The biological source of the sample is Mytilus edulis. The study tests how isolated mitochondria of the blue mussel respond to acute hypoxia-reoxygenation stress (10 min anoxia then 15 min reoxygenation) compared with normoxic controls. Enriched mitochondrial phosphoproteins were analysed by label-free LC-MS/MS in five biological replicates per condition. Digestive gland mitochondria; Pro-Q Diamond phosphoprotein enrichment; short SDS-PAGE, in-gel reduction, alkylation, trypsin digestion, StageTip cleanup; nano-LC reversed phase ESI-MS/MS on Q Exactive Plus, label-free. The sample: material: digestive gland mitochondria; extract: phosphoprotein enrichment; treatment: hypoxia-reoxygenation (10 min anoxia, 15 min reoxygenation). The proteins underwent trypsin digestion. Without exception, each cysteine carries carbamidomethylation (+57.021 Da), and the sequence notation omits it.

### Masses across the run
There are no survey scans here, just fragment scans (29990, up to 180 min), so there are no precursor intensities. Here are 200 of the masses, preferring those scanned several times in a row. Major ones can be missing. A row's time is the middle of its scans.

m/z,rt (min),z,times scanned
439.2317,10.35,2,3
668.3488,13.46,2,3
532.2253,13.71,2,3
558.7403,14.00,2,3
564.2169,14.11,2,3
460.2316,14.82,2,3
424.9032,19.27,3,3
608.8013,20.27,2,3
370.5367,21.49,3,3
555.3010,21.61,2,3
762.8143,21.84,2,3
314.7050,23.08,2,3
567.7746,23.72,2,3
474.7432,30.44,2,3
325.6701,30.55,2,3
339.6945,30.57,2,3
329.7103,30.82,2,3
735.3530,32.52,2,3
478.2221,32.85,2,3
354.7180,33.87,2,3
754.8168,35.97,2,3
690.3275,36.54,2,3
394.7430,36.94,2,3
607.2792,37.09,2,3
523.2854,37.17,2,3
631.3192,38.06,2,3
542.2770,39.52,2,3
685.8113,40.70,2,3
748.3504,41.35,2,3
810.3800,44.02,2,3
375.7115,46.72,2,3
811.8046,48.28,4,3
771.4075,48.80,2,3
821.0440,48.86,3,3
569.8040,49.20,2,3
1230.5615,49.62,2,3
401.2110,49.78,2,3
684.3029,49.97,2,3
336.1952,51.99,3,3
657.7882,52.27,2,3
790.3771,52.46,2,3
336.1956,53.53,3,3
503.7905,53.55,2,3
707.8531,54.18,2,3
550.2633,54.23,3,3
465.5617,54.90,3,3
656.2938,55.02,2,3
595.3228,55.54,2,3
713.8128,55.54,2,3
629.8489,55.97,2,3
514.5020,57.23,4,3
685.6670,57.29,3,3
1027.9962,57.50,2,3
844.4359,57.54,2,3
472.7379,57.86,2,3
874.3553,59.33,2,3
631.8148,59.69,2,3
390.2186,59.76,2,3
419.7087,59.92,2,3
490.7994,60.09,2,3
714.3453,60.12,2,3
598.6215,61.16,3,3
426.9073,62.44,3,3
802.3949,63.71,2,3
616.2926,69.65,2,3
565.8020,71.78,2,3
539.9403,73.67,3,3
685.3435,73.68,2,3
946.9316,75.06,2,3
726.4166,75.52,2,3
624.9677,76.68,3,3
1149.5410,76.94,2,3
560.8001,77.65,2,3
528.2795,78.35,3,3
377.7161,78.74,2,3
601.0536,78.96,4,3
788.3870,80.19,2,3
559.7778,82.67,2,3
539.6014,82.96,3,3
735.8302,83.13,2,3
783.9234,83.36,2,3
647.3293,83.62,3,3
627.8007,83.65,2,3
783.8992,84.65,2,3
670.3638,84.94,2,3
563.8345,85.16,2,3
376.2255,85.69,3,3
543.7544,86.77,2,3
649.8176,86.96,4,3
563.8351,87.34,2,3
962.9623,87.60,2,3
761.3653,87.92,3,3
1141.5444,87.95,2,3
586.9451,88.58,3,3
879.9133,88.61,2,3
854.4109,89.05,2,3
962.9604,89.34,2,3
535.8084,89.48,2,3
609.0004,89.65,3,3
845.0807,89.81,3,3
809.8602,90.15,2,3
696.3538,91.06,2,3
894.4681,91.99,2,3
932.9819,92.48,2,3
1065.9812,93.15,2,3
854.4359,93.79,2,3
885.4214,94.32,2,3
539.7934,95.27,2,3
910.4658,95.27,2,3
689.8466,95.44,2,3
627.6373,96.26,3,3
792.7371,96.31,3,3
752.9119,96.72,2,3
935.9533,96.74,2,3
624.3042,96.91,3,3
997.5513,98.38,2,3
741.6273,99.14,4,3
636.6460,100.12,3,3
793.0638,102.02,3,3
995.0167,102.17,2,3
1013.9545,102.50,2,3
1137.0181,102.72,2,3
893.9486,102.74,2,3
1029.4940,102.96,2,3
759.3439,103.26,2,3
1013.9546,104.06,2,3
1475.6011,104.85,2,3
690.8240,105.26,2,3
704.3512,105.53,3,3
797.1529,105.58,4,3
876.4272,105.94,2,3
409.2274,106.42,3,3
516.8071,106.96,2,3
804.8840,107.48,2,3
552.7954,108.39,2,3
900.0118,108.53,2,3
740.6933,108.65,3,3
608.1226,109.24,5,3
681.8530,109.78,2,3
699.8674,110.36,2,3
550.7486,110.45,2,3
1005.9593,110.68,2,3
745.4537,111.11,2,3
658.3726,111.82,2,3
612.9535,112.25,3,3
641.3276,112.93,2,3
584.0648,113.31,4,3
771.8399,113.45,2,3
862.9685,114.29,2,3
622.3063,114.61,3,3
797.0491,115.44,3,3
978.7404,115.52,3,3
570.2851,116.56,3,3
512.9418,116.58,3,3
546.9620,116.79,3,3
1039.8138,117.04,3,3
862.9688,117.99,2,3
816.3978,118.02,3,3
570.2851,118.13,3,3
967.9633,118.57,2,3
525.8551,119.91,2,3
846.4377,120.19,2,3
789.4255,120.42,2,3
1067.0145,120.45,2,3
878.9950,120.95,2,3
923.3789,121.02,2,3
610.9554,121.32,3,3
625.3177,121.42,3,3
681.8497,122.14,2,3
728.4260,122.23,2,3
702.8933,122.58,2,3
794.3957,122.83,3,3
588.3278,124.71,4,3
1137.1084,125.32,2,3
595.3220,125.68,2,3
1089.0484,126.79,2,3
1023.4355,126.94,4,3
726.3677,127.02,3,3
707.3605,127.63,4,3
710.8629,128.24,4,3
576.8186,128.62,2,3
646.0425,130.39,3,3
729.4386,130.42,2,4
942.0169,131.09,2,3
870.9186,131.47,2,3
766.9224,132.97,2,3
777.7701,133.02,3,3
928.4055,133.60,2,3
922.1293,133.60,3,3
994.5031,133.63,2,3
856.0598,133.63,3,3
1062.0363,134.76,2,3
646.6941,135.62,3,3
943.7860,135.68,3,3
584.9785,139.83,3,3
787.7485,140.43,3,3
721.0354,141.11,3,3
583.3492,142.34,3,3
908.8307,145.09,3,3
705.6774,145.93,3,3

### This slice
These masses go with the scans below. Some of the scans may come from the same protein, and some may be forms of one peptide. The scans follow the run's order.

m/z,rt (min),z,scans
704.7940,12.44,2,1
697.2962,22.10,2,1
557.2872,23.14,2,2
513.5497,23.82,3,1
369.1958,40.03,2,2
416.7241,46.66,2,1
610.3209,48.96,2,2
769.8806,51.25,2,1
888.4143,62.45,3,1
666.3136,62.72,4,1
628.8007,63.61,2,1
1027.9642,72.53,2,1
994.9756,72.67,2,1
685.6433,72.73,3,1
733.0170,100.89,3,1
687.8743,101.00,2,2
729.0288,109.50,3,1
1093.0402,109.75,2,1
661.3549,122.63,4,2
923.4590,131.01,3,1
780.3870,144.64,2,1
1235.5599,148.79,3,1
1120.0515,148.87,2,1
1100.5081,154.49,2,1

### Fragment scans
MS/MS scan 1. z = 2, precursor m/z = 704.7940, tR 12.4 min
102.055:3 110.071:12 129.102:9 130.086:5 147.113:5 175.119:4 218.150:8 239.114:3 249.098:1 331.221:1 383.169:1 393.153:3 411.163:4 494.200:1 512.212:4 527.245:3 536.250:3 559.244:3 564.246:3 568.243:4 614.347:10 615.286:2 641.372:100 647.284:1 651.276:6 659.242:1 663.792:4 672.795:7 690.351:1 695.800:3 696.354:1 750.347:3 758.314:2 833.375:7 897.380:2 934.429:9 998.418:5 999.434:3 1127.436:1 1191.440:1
What each peak is: 102.06 = immonium E, 110.07 = immonium H, 129.10 = y1-H2O, 130.09 = y1-NH3, 147.11 = y1, 218.15 = y2, 383.17 = a4, 393.15 = b4-H2O, 411.16 = b4, 494.20 = b5-H2O, 512.21 = b5, 536.25 = y10-CH4SO^2, 559.24 = y10-H2O^2, 564.25 = y5, 568.24 = y10^2, 615.29 = y12-CH4SO^2, 647.28 = y12^2, 651.28 = y6, 659.24 = b6, 672.80 = prec-CH4SO^2, 695.80 = prec-H2O^2, 750.35 = y7, 758.31 = b7, 897.38 = y8, 934.43 = y9-CH4SO, 998.42 = y9, 1127.44 = b11-CH4SO, 1191.44 = b11
Candidate: DGTHTM(+15.99)VSGCEAK
Est. probability: 99%
Runners-up: n/a
From: LMAN2 (MEDL_34638, A0A8S3SWR3)

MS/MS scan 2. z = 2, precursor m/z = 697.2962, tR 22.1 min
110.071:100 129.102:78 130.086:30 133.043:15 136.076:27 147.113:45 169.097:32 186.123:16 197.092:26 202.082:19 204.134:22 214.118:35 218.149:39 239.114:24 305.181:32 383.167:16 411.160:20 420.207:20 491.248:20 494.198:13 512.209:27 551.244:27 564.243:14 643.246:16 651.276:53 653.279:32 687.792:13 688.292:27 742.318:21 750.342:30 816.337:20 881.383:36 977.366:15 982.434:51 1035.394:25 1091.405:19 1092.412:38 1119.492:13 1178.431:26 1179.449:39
What each peak is: 110.07 = immonium H, 129.10 = y1-H2O, 130.09 = y1-NH3, 133.04 = immonium C(cam), 147.11 = y1, 218.15 = y2, 239.11 = int(TH), 383.17 = a4, 411.16 = b4, 494.20 = b5-H2O, 512.21 = b5, 551.24 = y10-H2O^2, 564.24 = y5, 643.25 = b6, 651.28 = y6, 687.79 = prec-H2O^2, 688.29 = prec-H2O^2 isotope, 742.32 = b7, 750.34 = y7, 881.38 = y8, 982.43 = y9, 1119.49 = y10
Candidate: DGTHTMVSGCEAK via the M+1 peak
Est. probability: 99%
Runners-up: n/a
From: LMAN2 (MEDL_34638, A0A8S3SWR3)

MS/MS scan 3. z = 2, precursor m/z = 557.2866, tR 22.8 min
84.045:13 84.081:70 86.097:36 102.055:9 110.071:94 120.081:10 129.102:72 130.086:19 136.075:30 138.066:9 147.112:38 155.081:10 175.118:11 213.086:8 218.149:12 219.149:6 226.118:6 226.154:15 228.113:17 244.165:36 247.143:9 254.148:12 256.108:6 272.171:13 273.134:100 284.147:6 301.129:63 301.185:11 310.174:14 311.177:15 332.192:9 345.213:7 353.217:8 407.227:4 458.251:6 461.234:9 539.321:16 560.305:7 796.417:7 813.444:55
What each peak is: 84.05 = immonium E-H2O, 84.08 = immonium K-NH3, 102.06 = immonium E, 110.07 = immonium H, 129.10 = y1-H2O, 130.09 = y1-NH3, 136.08 = immonium Y, 147.11 = y1, 155.08 = int(PG), 218.15 = y2, 254.15 = int(PGV), 273.13 = a2, 301.13 = b2, 332.19 = y3, 353.22 = int(PGVV), 407.23 = y8^2, 461.23 = y4, 560.31 = y5, 796.42 = y8-NH3, 813.44 = y8
Candidate: HYPGVVENAK
Est. probability: 99%
Runners-up: n/a
From: FUNDC1 (MEDL_69069, A0A8S3VQY7)

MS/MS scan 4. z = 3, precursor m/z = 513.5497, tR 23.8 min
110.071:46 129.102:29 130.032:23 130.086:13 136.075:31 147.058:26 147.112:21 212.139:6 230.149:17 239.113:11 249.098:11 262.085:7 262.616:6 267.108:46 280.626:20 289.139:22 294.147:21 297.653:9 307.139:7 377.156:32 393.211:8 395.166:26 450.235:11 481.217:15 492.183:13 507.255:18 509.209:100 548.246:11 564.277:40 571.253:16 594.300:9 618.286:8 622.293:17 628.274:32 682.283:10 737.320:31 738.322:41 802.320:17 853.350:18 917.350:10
What each peak is: none
Candidate: unassigned

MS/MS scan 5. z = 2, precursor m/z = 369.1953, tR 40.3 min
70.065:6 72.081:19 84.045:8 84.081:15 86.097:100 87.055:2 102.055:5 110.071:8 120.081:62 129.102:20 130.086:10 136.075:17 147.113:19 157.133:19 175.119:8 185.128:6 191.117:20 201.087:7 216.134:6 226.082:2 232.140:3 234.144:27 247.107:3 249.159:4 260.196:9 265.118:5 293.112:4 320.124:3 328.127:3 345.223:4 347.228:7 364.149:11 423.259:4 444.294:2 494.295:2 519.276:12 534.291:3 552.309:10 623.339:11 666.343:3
What each peak is: 84.08 = immonium K-NH3, 86.10 = immonium L/I, 120.08 = immonium F, 129.10 = y1-H2O, 130.09 = y1-NH3, 147.11 = y1, 191.12 = a2, 216.13 = y2-H2O, 234.14 = y2, 320.12 = int(FGD), 347.23 = y3, 519.28 = y5, 666.34 = y6
Candidate: AFGDISK
Est. probability: 98%
Runners-up: n/a
From: FUNDC1 (MEDL_69069, A0A8S3VQY7)

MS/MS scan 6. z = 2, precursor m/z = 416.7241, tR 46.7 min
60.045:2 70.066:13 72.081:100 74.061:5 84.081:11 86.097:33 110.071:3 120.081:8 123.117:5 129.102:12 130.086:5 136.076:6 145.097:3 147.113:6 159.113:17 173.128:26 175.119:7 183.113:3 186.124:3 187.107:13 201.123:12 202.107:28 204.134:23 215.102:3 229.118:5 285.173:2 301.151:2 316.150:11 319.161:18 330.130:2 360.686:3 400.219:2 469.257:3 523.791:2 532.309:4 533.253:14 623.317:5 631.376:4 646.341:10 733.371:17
What each peak is: 60.05 = immonium S, 72.08 = immonium V, 84.08 = immonium K-NH3, 86.10 = immonium L/I, 129.10 = y1-H2O, 130.09 = y1-NH3, 147.11 = y1, 159.11 = a2, 173.13 = int(SL-CO), 183.11 = int(SL-H2O), 186.12 = y2-H2O, 187.11 = b2, 201.12 = int(SL), 204.13 = y2, 215.10 = int(DV), 229.12 = int(LD), 301.15 = y3-H2O, 316.15 = int(SLD), 319.16 = y3, 330.13 = int(DVD), 400.22 = y4-H2O, 533.25 = y5, 646.34 = y6, 733.37 = y7
Candidate: VSLDVDGK
Est. probability: 99%
Runners-up: n/a
From: LMAN2 (MEDL_34638, A0A8S3SWR3)

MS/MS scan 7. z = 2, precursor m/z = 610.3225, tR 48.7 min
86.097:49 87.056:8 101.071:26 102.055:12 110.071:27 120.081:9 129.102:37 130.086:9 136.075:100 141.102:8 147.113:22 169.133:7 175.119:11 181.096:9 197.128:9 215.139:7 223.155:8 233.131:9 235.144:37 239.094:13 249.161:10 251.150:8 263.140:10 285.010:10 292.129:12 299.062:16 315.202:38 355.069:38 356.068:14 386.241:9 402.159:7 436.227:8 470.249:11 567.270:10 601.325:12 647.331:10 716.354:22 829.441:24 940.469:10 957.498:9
What each peak is: 86.10 = immonium L/I, 87.06 = immonium N, 101.07 = immonium Q, 129.10 = y1-H2O, 130.09 = y1-NH3, 136.08 = immonium Y, 147.11 = y1, 235.14 = a2, 263.14 = b2, 292.13 = int(YQ), 315.20 = y3, 386.24 = y4, 402.16 = int(DTNA), 470.25 = y9-H2O^2, 601.33 = y6, 716.35 = y7, 829.44 = y8, 940.47 = y9-NH3, 957.50 = y9
Candidate: VYQLDTNAPAK
Est. probability: 99%
Runners-up: n/a
From: LMAN2 (MEDL_34638, A0A8S3SWR3)

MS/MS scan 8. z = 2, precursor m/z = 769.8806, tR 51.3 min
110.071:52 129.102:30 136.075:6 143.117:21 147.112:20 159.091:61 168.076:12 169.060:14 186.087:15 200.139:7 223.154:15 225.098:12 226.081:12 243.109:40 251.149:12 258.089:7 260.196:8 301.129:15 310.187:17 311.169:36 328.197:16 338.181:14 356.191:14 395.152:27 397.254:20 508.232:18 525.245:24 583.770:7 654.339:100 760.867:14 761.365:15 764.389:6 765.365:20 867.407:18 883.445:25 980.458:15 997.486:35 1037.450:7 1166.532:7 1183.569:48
What each peak is: 110.07 = immonium H, 129.10 = y1-H2O, 147.11 = y1, 159.09 = immonium W, 168.08 = b2-H2O, 169.06 = b2-NH3, 186.09 = b2, 223.15 = int(HI-CO), 225.10 = b3-H2O, 226.08 = b3-NH3, 243.11 = b3, 251.15 = int(HI), 258.09 = int(PC), 260.20 = y2, 301.13 = int(WN), 328.20 = a4, 338.18 = b4-H2O, 356.19 = b4, 395.15 = int(PCH), 397.25 = y3, 508.23 = int(PCHI), 525.25 = b5-NH3, 583.77 = y9-NH3^2, 654.34 = y5, 760.87 = prec-H2O^2, 761.37 = prec-NH3^2, 765.37 = y6-NH3, 867.41 = b8-H2O, 883.45 = y7, 980.46 = y8-NH3, 997.49 = y8, 1166.53 = y9-NH3, 1183.57 = y9
Candidate: QGGIWNTQPCHIK
Est. probability: 99%
Runners-up: n/a
From: LMAN2 (MEDL_34638, A0A8S3SWR3)

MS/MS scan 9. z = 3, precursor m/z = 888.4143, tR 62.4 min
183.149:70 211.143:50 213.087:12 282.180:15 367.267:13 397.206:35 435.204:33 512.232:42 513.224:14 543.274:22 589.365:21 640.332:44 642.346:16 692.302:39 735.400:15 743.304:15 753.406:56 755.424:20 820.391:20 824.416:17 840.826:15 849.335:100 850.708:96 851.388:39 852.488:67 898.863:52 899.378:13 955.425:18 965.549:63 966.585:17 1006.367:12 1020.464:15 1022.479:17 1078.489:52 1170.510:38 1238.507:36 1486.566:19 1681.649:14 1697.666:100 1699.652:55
What each peak is: 183.15 = a2, 211.14 = b2, 213.09 = int(PD), 282.18 = int(PLA), 397.21 = int(PLAD), 435.20 = y3, 512.23 = int(PLADD), 640.33 = int(PLADDK), 692.30 = y5, 735.40 = b7-H2O, 743.30 = y12^2, 753.41 = b7, 820.39 = y6, 840.83 = y14-NH3^2, 849.34 = y14^2, 898.86 = y15^2, 955.43 = y16^2, 965.55 = b9, 1078.49 = y9, 1238.51 = y10, 1697.67 = y14
Candidate: IPLADDKLVPDSCCGSNKQECQK via the M+1 peak
Est. probability: 90%
Runners-up: n/a
From: Tetraspanin (MEDL_59649, A0A8S3UZA6)

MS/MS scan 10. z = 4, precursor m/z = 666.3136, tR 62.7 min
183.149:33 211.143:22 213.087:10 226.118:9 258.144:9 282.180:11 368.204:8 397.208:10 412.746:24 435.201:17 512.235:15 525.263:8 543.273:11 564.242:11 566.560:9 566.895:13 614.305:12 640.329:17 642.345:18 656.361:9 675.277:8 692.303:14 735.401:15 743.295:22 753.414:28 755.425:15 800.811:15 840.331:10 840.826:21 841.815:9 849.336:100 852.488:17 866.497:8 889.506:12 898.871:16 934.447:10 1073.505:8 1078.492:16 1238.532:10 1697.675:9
What each peak is: 183.15 = a2, 211.14 = b2, 213.09 = int(PD), 258.14 = y2-NH3, 282.18 = int(PLA), 368.20 = b7-H2O^2, 397.21 = int(PLAD), 435.20 = y3, 512.24 = int(PLADD), 564.24 = y4, 566.56 = y14^3, 566.90 = y14^3 isotope, 640.33 = int(PLADDK), 675.28 = y5-NH3, 692.30 = y5, 735.40 = b7-H2O, 743.30 = y12^2, 753.41 = b7, 800.81 = y13^2, 840.33 = y14-H2O^2, 840.83 = y14-NH3^2, 849.34 = y14^2, 866.50 = b8, 898.87 = y15^2, 934.45 = y7, 1078.49 = y9, 1238.53 = y10, 1697.68 = y14
Candidate: IPLADDKLVPDSCCGSNKQECQK
Est. probability: 99%
Runners-up: n/a
From: Tetraspanin (MEDL_59649, A0A8S3UZA6)

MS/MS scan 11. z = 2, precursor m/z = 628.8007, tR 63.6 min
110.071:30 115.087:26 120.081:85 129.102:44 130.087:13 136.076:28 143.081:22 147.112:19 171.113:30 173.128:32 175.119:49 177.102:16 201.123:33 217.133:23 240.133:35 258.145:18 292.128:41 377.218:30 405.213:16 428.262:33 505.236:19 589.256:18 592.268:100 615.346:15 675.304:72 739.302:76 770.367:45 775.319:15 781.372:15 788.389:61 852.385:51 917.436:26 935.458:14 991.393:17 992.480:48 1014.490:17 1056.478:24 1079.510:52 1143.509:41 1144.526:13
What each peak is: 120.08 = immonium F, 173.13 = a2, 175.12 = y1, 201.12 = b2, 240.13 = b3-H2O, 258.15 = b3, 292.13 = int(SGF), 377.22 = a4, 405.21 = b4, 505.24 = y4, 592.27 = y5, 675.30 = y6-CH4SO, 739.30 = y6, 788.39 = y7-CH4SO, 852.39 = y7, 935.46 = y8-CH4SO, 992.48 = y9-CH4SO, 1056.48 = y9, 1079.51 = y10-CH4SO, 1143.51 = y10
Candidate: ISGFLM(+15.99)STNDR
Est. probability: 99%
Runners-up: n/a
From: PrlC (MEDL_1095, A0A8S3PS05)

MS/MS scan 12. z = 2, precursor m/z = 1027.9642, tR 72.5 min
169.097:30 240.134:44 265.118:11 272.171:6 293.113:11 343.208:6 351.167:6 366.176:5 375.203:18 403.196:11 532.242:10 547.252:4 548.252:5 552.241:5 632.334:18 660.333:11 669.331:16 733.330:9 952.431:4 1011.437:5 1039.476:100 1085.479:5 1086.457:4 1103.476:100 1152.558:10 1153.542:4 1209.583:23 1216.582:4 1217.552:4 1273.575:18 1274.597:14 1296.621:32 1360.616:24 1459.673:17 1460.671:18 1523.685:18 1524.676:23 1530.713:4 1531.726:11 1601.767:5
What each peak is: 240.13 = int(PAA), 265.12 = a2, 272.17 = y2, 293.11 = b2, 343.21 = y3, 403.20 = int(PAAY), 532.24 = b5, 547.25 = int(PAAYSG), 552.24 = y10^2, 669.33 = y6-CH4SO, 733.33 = y6, 952.43 = b9, 1039.48 = y10-CH4SO, 1085.48 = y10-H2O, 1086.46 = y10-NH3, 1103.48 = y10, 1152.56 = y11-CH4SO, 1209.58 = y12-CH4SO, 1273.58 = y12, 1296.62 = y13-CH4SO, 1360.62 = y13, 1459.67 = y14-CH4SO, 1460.67 = y14-CH4SO isotope, 1523.69 = y14, 1524.68 = y14 isotope, 1530.71 = y15-CH4SO
Candidate: YEPAAYSGLPSADNM(+15.99)EAPR
Est. probability: 99%
Runners-up: n/a
From: LMAN2 (MEDL_34638, A0A8S3SWR3)

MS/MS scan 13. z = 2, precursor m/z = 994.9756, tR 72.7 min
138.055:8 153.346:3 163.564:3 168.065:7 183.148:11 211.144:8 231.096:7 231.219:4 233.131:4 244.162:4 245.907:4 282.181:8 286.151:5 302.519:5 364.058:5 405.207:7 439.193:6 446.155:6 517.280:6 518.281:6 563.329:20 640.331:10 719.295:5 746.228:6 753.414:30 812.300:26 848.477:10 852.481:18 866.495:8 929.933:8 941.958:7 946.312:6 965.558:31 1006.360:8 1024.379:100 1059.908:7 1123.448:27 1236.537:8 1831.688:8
Against scan 10, the neutral mass is about 673.29 Da lighter. The peaks in common include that scan's b2, b7 and b8. Shifted by that mass: that scan's y9 to 405.21 (y4 here), y14 to 1024.38 (y9 here).
What each peak is: 183.15 = a2, 211.14 = b2, 282.18 = int(PLA), 405.21 = y4, 640.33 = int(PLADDK), 753.41 = b7, 812.30 = y7, 866.50 = b8, 965.56 = b9, 1006.36 = y9-H2O, 1024.38 = y9, 1123.45 = y10, 1236.54 = y11
Candidate: IPLADDKLVPDSCCGSNK
Est. probability: 90%
Runners-up: n/a
From: Tetraspanin (MEDL_59649, A0A8S3UZA6)

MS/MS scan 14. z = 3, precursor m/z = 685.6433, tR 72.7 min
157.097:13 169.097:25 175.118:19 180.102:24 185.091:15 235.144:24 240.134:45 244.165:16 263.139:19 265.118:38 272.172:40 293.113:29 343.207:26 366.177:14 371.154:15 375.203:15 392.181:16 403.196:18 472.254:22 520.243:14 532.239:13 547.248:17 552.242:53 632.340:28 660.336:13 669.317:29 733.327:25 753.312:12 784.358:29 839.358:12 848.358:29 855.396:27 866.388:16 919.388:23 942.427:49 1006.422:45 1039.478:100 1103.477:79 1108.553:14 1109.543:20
The same neutral mass as scan 12, in a different charge state and at about the same time. The peaks in common include that scan's b2, b5, y2, y3, y6, y10 and y10^2.
What each peak is: 157.10 = int(PS-CO), 169.10 = int(PA), 175.12 = y1, 185.09 = int(PS), 240.13 = int(PAA), 265.12 = a2, 272.17 = y2, 293.11 = b2, 343.21 = y3, 371.15 = int(PSAD), 403.20 = int(PAAY), 472.25 = y4, 520.24 = y10-CH4SO^2, 532.24 = b5, 547.25 = int(PAAYSG), 552.24 = y10^2, 733.33 = y6, 784.36 = y7-CH4SO, 839.36 = b8, 848.36 = y7, 855.40 = y8-CH4SO, 919.39 = y8, 942.43 = y9-CH4SO, 1006.42 = y9, 1039.48 = y10-CH4SO, 1103.48 = y10
Candidate: YEPAAYSGLPSADNM(+15.99)EAPR
Est. probability: 99%
Runners-up: n/a
From: LMAN2 (MEDL_34638, A0A8S3SWR3)

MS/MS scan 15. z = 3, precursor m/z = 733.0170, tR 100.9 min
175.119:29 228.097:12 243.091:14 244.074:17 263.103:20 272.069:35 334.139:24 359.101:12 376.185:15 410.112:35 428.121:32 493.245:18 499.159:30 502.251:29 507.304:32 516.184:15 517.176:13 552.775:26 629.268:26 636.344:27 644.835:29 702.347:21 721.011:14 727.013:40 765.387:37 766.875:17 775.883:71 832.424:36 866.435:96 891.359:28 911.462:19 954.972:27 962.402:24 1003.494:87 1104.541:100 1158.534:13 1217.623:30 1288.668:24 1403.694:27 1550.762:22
What each peak is: 175.12 = y1, 263.10 = int(FD), 272.07 = b2-NH3, 334.14 = int(FDA), 359.10 = b3-NH3, 376.19 = int(IFD), 493.25 = y8-H2O^2, 502.25 = y8^2, 507.30 = y4, 516.18 = b5-H2O, 552.78 = y9^2, 629.27 = b6-H2O, 636.34 = y5, 644.84 = y11^2, 702.35 = y12^2, 727.01 = prec-H2O^3, 765.39 = y6, 766.88 = y13-H2O^2, 775.88 = y13^2, 832.42 = y14^2, 866.44 = y7, 891.36 = b8-H2O, 911.46 = y16^2, 954.97 = y17^2, 962.40 = b9-H2O, 1003.49 = y8, 1104.54 = y9, 1217.62 = y10, 1288.67 = y11, 1403.69 = y12, 1550.76 = y13
Candidate: QCSSAIFDALTHTEEGFKR
Est. probability: 99%
Runners-up: n/a
From: PrlC (MEDL_1095, A0A8S3PS05)

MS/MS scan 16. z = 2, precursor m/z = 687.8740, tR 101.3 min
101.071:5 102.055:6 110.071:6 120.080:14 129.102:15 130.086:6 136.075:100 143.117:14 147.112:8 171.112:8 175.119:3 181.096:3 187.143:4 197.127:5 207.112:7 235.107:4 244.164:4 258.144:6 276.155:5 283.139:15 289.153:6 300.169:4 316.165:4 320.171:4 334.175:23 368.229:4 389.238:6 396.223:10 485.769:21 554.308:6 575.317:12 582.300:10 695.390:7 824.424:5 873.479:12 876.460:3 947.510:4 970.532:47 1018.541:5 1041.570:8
What each peak is: none
Candidate: unassigned

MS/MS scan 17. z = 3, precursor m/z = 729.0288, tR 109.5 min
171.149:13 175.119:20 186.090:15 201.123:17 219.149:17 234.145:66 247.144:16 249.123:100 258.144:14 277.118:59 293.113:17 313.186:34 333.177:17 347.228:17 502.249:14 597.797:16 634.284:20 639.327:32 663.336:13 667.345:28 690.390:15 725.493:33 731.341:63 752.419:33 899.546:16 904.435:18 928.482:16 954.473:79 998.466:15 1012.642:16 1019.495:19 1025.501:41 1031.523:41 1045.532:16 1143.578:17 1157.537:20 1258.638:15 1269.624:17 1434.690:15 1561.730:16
What each peak is: 234.15 = y2, 249.12 = a2, 277.12 = b2, 347.23 = y3, 639.33 = y5, 752.42 = y6, 954.47 = y17^2, 998.47 = y8, 1019.50 = b18^2
Candidate: FETGNARPAEIDMLYELSK via the M+1 peak
Est. probability: 90%
Runners-up: n/a
From: NADH dehydrogenase [ubiquinone] flavoprotein 1, mitochondrial (MEDL_44865, A0A8S3TEM8)

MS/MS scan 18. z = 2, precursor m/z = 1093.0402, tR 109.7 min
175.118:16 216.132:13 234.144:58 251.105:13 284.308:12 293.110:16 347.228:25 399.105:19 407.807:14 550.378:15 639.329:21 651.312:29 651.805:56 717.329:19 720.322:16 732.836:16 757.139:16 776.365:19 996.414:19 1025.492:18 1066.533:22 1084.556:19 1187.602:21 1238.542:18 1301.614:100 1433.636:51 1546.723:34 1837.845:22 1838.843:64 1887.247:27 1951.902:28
What each peak is: 216.13 = y2-H2O, 234.14 = y2, 347.23 = y3, 639.33 = y5, 651.31 = b12^2, 776.37 = b7, 1301.61 = b12, 1837.85 = b16, 1838.84 = b16 isotope
Candidate: FETGNARPAEIDMLYELSK via the M+1 peak
Est. probability: 90%
Runners-up: n/a
From: NADH dehydrogenase [ubiquinone] flavoprotein 1, mitochondrial (MEDL_44865, A0A8S3TEM8)

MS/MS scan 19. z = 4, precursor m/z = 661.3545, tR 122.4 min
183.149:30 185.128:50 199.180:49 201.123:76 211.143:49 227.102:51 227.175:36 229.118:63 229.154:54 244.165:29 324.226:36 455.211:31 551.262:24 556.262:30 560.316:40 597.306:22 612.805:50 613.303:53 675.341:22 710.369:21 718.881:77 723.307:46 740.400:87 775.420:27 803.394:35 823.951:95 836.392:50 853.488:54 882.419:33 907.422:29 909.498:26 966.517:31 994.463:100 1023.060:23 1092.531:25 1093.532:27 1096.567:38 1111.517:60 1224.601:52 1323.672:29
What each peak is: 183.15 = int(LP-CO), 185.13 = b2, 199.18 = int(LL-CO), 211.14 = int(LP), 227.10 = int(PE), 227.18 = int(LL), 324.23 = int(LPL), 455.21 = int(DPEL), 556.26 = y10^2, 560.32 = y5, 612.81 = y11^2, 613.30 = y11^2 isotope, 675.34 = y6, 710.37 = b7, 718.88 = y13^2, 775.42 = y14^2, 803.39 = y7, 823.95 = y15^2, 882.42 = b9, 966.52 = y18^2, 1023.06 = y19^2, 1111.52 = y10, 1224.60 = y11, 1323.67 = y12
Candidate: ALADPELDGLPLLVLGNHQDKEGAR via the M+1 peak
Est. probability: 90%
Runners-up: n/a
From: ADP-ribosylation factor-like protein 15 (MEDL_36921, A0A8S3SQF6)
Further peaks fit a co-eluting peptide: DLVSAIGDFCPK (2+, m/z 661.33): 229.12 = b2, 244.17 = y2, 551.26 = y4, 723.31 = y6, 836.39 = y7, 994.46 = y9, 1093.53 = y10

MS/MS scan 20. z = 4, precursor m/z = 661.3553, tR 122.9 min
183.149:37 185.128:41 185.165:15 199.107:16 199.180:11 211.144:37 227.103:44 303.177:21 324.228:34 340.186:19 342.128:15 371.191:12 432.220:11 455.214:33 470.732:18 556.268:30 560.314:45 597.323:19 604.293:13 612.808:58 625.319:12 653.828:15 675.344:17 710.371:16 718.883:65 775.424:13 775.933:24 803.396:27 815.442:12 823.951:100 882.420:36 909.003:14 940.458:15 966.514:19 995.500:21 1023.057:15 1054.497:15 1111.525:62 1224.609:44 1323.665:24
What each peak is: 183.15 = int(LP-CO), 185.13 = b2, 199.11 = int(PE-CO), 211.14 = int(LP), 227.10 = int(PE), 303.18 = y3, 324.23 = int(LPL), 340.19 = int(PEL), 342.13 = int(DPE), 371.19 = b4, 432.22 = y4, 455.21 = int(DPEL), 470.73 = y8^2, 556.27 = y10^2, 560.31 = y5, 604.29 = y11-NH3^2, 612.81 = y11^2, 625.32 = int(PELDGL), 653.83 = y12-NH3^2, 675.34 = y6, 710.37 = b7, 718.88 = y13^2, 775.42 = y14^2, 803.40 = y7, 815.44 = y15-NH3^2, 823.95 = y15^2, 882.42 = b9, 909.00 = y17^2, 940.46 = y8, 966.51 = y18^2, 995.50 = b10, 1023.06 = y19^2, 1054.50 = y9, 1111.53 = y10, 1224.61 = y11, 1323.67 = y12
Candidate: ALADPELDGLPLLVLGNHQDKEGAR via the M+1 peak
Est. probability: 90%
Runners-up: n/a
From: ADP-ribosylation factor-like protein 15 (MEDL_36921, A0A8S3SQF6)

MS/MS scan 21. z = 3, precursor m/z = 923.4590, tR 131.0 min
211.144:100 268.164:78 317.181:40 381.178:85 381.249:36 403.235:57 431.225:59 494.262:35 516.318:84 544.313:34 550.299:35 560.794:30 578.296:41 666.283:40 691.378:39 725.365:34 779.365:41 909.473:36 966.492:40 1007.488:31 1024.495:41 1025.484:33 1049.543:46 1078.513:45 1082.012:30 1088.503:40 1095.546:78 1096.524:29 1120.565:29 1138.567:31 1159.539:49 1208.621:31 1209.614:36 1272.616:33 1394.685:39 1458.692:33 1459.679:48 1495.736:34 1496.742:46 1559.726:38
What each peak is: 211.14 = b2, 268.16 = int(PLG), 317.18 = y3-CH4SO, 381.18 = y3, 381.25 = b4, 431.23 = int(PLGY), 494.26 = y4, 516.32 = a5, 544.31 = b5, 578.30 = int(PLGYF), 691.38 = b6, 725.37 = int(PLGYFF), 909.47 = y8-CH4SO, 966.49 = b9, 1024.50 = y9-CH4SO, 1049.54 = b10-H2O, 1088.50 = y9, 1095.55 = y10-CH4SO, 1120.57 = b11-H2O, 1159.54 = y10, 1208.62 = y11-CH4SO, 1209.61 = b12, 1272.62 = y11, 1394.69 = y13-CH4SO, 1458.69 = y13, 1495.74 = y14-CH4SO, 1496.74 = b15, 1559.73 = y14
Candidate: LPLGYFFGATAATGELADNHDIISM(+15.99)K
Est. probability: 90%
Runners-up: n/a
From: LMAN2 (MEDL_34638, A0A8S3SWR3)

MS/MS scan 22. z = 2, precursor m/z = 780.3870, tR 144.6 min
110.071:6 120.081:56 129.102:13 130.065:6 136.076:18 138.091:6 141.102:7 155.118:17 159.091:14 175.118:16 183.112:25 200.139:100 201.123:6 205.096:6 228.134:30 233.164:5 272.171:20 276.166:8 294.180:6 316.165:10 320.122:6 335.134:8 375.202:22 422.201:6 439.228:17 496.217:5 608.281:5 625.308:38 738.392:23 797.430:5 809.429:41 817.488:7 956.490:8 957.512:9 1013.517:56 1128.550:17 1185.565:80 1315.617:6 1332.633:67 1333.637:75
What each peak is: 120.08 = immonium F, 136.08 = immonium Y, 159.09 = immonium W, 175.12 = y1, 200.14 = a2, 205.10 = int(FG), 228.13 = b2, 276.17 = y2, 320.12 = int(FGD), 375.20 = b3, 422.20 = y3-NH3, 439.23 = y3, 608.28 = y4-NH3, 625.31 = y4, 738.39 = y5, 809.43 = y6, 956.49 = y7, 1013.52 = y8, 1128.55 = y9, 1185.57 = y10, 1315.62 = y11-NH3, 1332.63 = y11, 1333.64 = y11 isotope
Candidate: NLFGDGFAIWYTR
Est. probability: 99%
Runners-up: n/a
From: LMAN2 (MEDL_34638, A0A8S3SWR3)

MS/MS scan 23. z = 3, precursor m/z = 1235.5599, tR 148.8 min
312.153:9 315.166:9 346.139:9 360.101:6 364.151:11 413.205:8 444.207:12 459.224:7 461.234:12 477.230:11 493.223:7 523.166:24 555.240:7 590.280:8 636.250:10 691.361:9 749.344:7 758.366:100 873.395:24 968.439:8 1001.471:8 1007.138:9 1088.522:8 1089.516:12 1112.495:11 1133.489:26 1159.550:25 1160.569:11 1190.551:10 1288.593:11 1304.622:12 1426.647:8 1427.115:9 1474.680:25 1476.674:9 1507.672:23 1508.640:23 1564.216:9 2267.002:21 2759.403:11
What each peak is: 315.17 = y3-H2O, 346.14 = int(FDT-H2O), 360.10 = int(DED), 364.15 = int(FDT), 444.21 = y4-NH3, 459.22 = b4-H2O, 461.23 = y4, 477.23 = b4, 523.17 = int(YDED), 555.24 = int(PAEQE), 590.28 = y5, 691.36 = b6, 758.37 = y7, 873.40 = y8, 1001.47 = y9, 1088.52 = y10, 1133.49 = y20^2, 1159.55 = y11, 1288.59 = y12, 1474.68 = y13, 1507.67 = y26^2, 1564.22 = y27^2
Candidate: TLFDTLYDEDIISEDAFNQWEASKDPAEQEGK
Est. probability: 90%
Runners-up: n/a
From: EIF4G (MEDL_40144, A0A8S3T185)

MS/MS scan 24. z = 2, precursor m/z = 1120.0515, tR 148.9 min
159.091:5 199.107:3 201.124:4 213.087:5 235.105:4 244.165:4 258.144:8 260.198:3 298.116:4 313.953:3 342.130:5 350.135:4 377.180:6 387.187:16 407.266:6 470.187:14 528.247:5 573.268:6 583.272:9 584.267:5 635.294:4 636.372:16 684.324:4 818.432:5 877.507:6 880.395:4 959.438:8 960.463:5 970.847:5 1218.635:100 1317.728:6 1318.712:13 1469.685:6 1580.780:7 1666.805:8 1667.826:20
What each peak is: 159.09 = immonium W, 258.14 = b3, 260.20 = y2, 342.13 = int(PED), 350.14 = int(SDF), 377.18 = int(TQF), 387.19 = b4, 407.27 = y3, 470.19 = int(PEDQ), 573.27 = b5, 583.27 = int(PEDQI), 636.37 = y5, 684.32 = int(PEDQIT), 877.51 = y7, 1218.64 = y10, 1317.73 = y11, 1666.81 = y14
Candidate: SGLEWSDFVPEDQITQFLK
Est. probability: 99%
Runners-up: n/a
From: EIF4G (MEDL_40144, A0A8S3T185)

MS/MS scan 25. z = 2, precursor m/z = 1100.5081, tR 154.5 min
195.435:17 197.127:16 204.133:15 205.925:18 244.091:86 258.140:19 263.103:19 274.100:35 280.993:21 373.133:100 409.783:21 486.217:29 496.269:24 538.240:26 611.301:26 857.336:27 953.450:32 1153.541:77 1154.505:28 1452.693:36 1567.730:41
What each peak is: 244.09 = b2, 263.10 = int(FD), 373.13 = b3, 486.22 = b4, 496.27 = y4, 611.30 = y5, 953.45 = y8, 1153.54 = y10, 1452.69 = y12, 1567.73 = y13
Candidate: NEEIFDWIEANLDDFTTK
Est. probability: 99%
Runners-up: n/a
From: EIF4G (MEDL_40144, A0A8S3T185)

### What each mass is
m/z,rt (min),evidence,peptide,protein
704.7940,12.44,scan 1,DGTHTM(+15.99)VSGCEAK,LMAN2 (A0A8S3SWR3)
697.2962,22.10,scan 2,DGTHTMVSGCEAK via the M+1 peak,LMAN2 (A0A8S3SWR3)
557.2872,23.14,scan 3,HYPGVVENAK,FUNDC1 (A0A8S3VQY7)
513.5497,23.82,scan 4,unknown,-
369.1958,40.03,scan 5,AFGDISK,FUNDC1 (A0A8S3VQY7)
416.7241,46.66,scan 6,VSLDVDGK,LMAN2 (A0A8S3SWR3)
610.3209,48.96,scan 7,VYQLDTNAPAK,LMAN2 (A0A8S3SWR3)
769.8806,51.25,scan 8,QGGIWNTQPCHIK,LMAN2 (A0A8S3SWR3)
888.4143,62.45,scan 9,IPLADDKLVPDSCCGSNKQECQK via the M+1 peak,Tetraspanin (A0A8S3UZA6)
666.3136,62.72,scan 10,IPLADDKLVPDSCCGSNKQECQK,Tetraspanin (A0A8S3UZA6)
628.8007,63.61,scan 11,ISGFLM(+15.99)STNDR,PrlC (A0A8S3PS05)
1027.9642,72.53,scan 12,YEPAAYSGLPSADNM(+15.99)EAPR,LMAN2 (A0A8S3SWR3)
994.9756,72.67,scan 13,IPLADDKLVPDSCCGSNK,Tetraspanin (A0A8S3UZA6)
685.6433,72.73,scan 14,YEPAAYSGLPSADNM(+15.99)EAPR,LMAN2 (A0A8S3SWR3)
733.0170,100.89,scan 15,QCSSAIFDALTHTEEGFKR,PrlC (A0A8S3PS05)
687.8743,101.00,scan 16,unknown,-
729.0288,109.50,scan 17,FETGNARPAEIDMLYELSK via the M+1 peak,"NADH dehydrogenase [ubiquinone] flavoprotein 1, mitochondrial (A0A8S3TEM8)"
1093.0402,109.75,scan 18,FETGNARPAEIDMLYELSK via the M+1 peak,"NADH dehydrogenase [ubiquinone] flavoprotein 1, mitochondrial (A0A8S3TEM8)"
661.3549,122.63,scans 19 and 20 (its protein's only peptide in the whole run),ALADPELDGLPLLVLGNHQDKEGAR via the M+1 peak,ADP-ribosylation factor-like protein 15 (A0A8S3SQF6) (rests on one peptide)
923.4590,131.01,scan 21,LPLGYFFGATAATGELADNHDIISM(+15.99)K,LMAN2 (A0A8S3SWR3)
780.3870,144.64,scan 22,NLFGDGFAIWYTR,LMAN2 (A0A8S3SWR3)
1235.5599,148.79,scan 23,TLFDTLYDEDIISEDAFNQWEASKDPAEQEGK,EIF4G (A0A8S3T185)
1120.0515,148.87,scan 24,SGLEWSDFVPEDQITQFLK,EIF4G (A0A8S3T185)
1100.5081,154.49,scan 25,NEEIFDWIEANLDDFTTK,EIF4G (A0A8S3T185)

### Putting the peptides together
- Scans 1, 2, 6, 7, 8, 12, 14, 21 and 22: 7 peptides of LMAN2 (MEDL_34638, A0A8S3SWR3). These scans cover residues 78-90, 106-118, 173-185, 206-213 and 227-282 of its 333 residues.
- Scans 3 and 5: 2 peptides of FUNDC1 (MEDL_69069, A0A8S3VQY7). These scans cover residues 23-29 and 133-142 of its 165 residues.
- Scans 9, 10 and 13: 2 peptides of Tetraspanin (MEDL_59649, A0A8S3UZA6). These scans cover residues 168-190 of its 254 residues.
- Scans 11 and 15: 2 peptides of PrlC (MEDL_1095, A0A8S3PS05). These scans cover residues 136-154 and 207-217 of its 415 residues.
- Scans 23, 24 and 25: 3 peptides of EIF4G (MEDL_40144, A0A8S3T185). These scans cover residues 663-681, 722-739 and 811-842 of its 865 residues.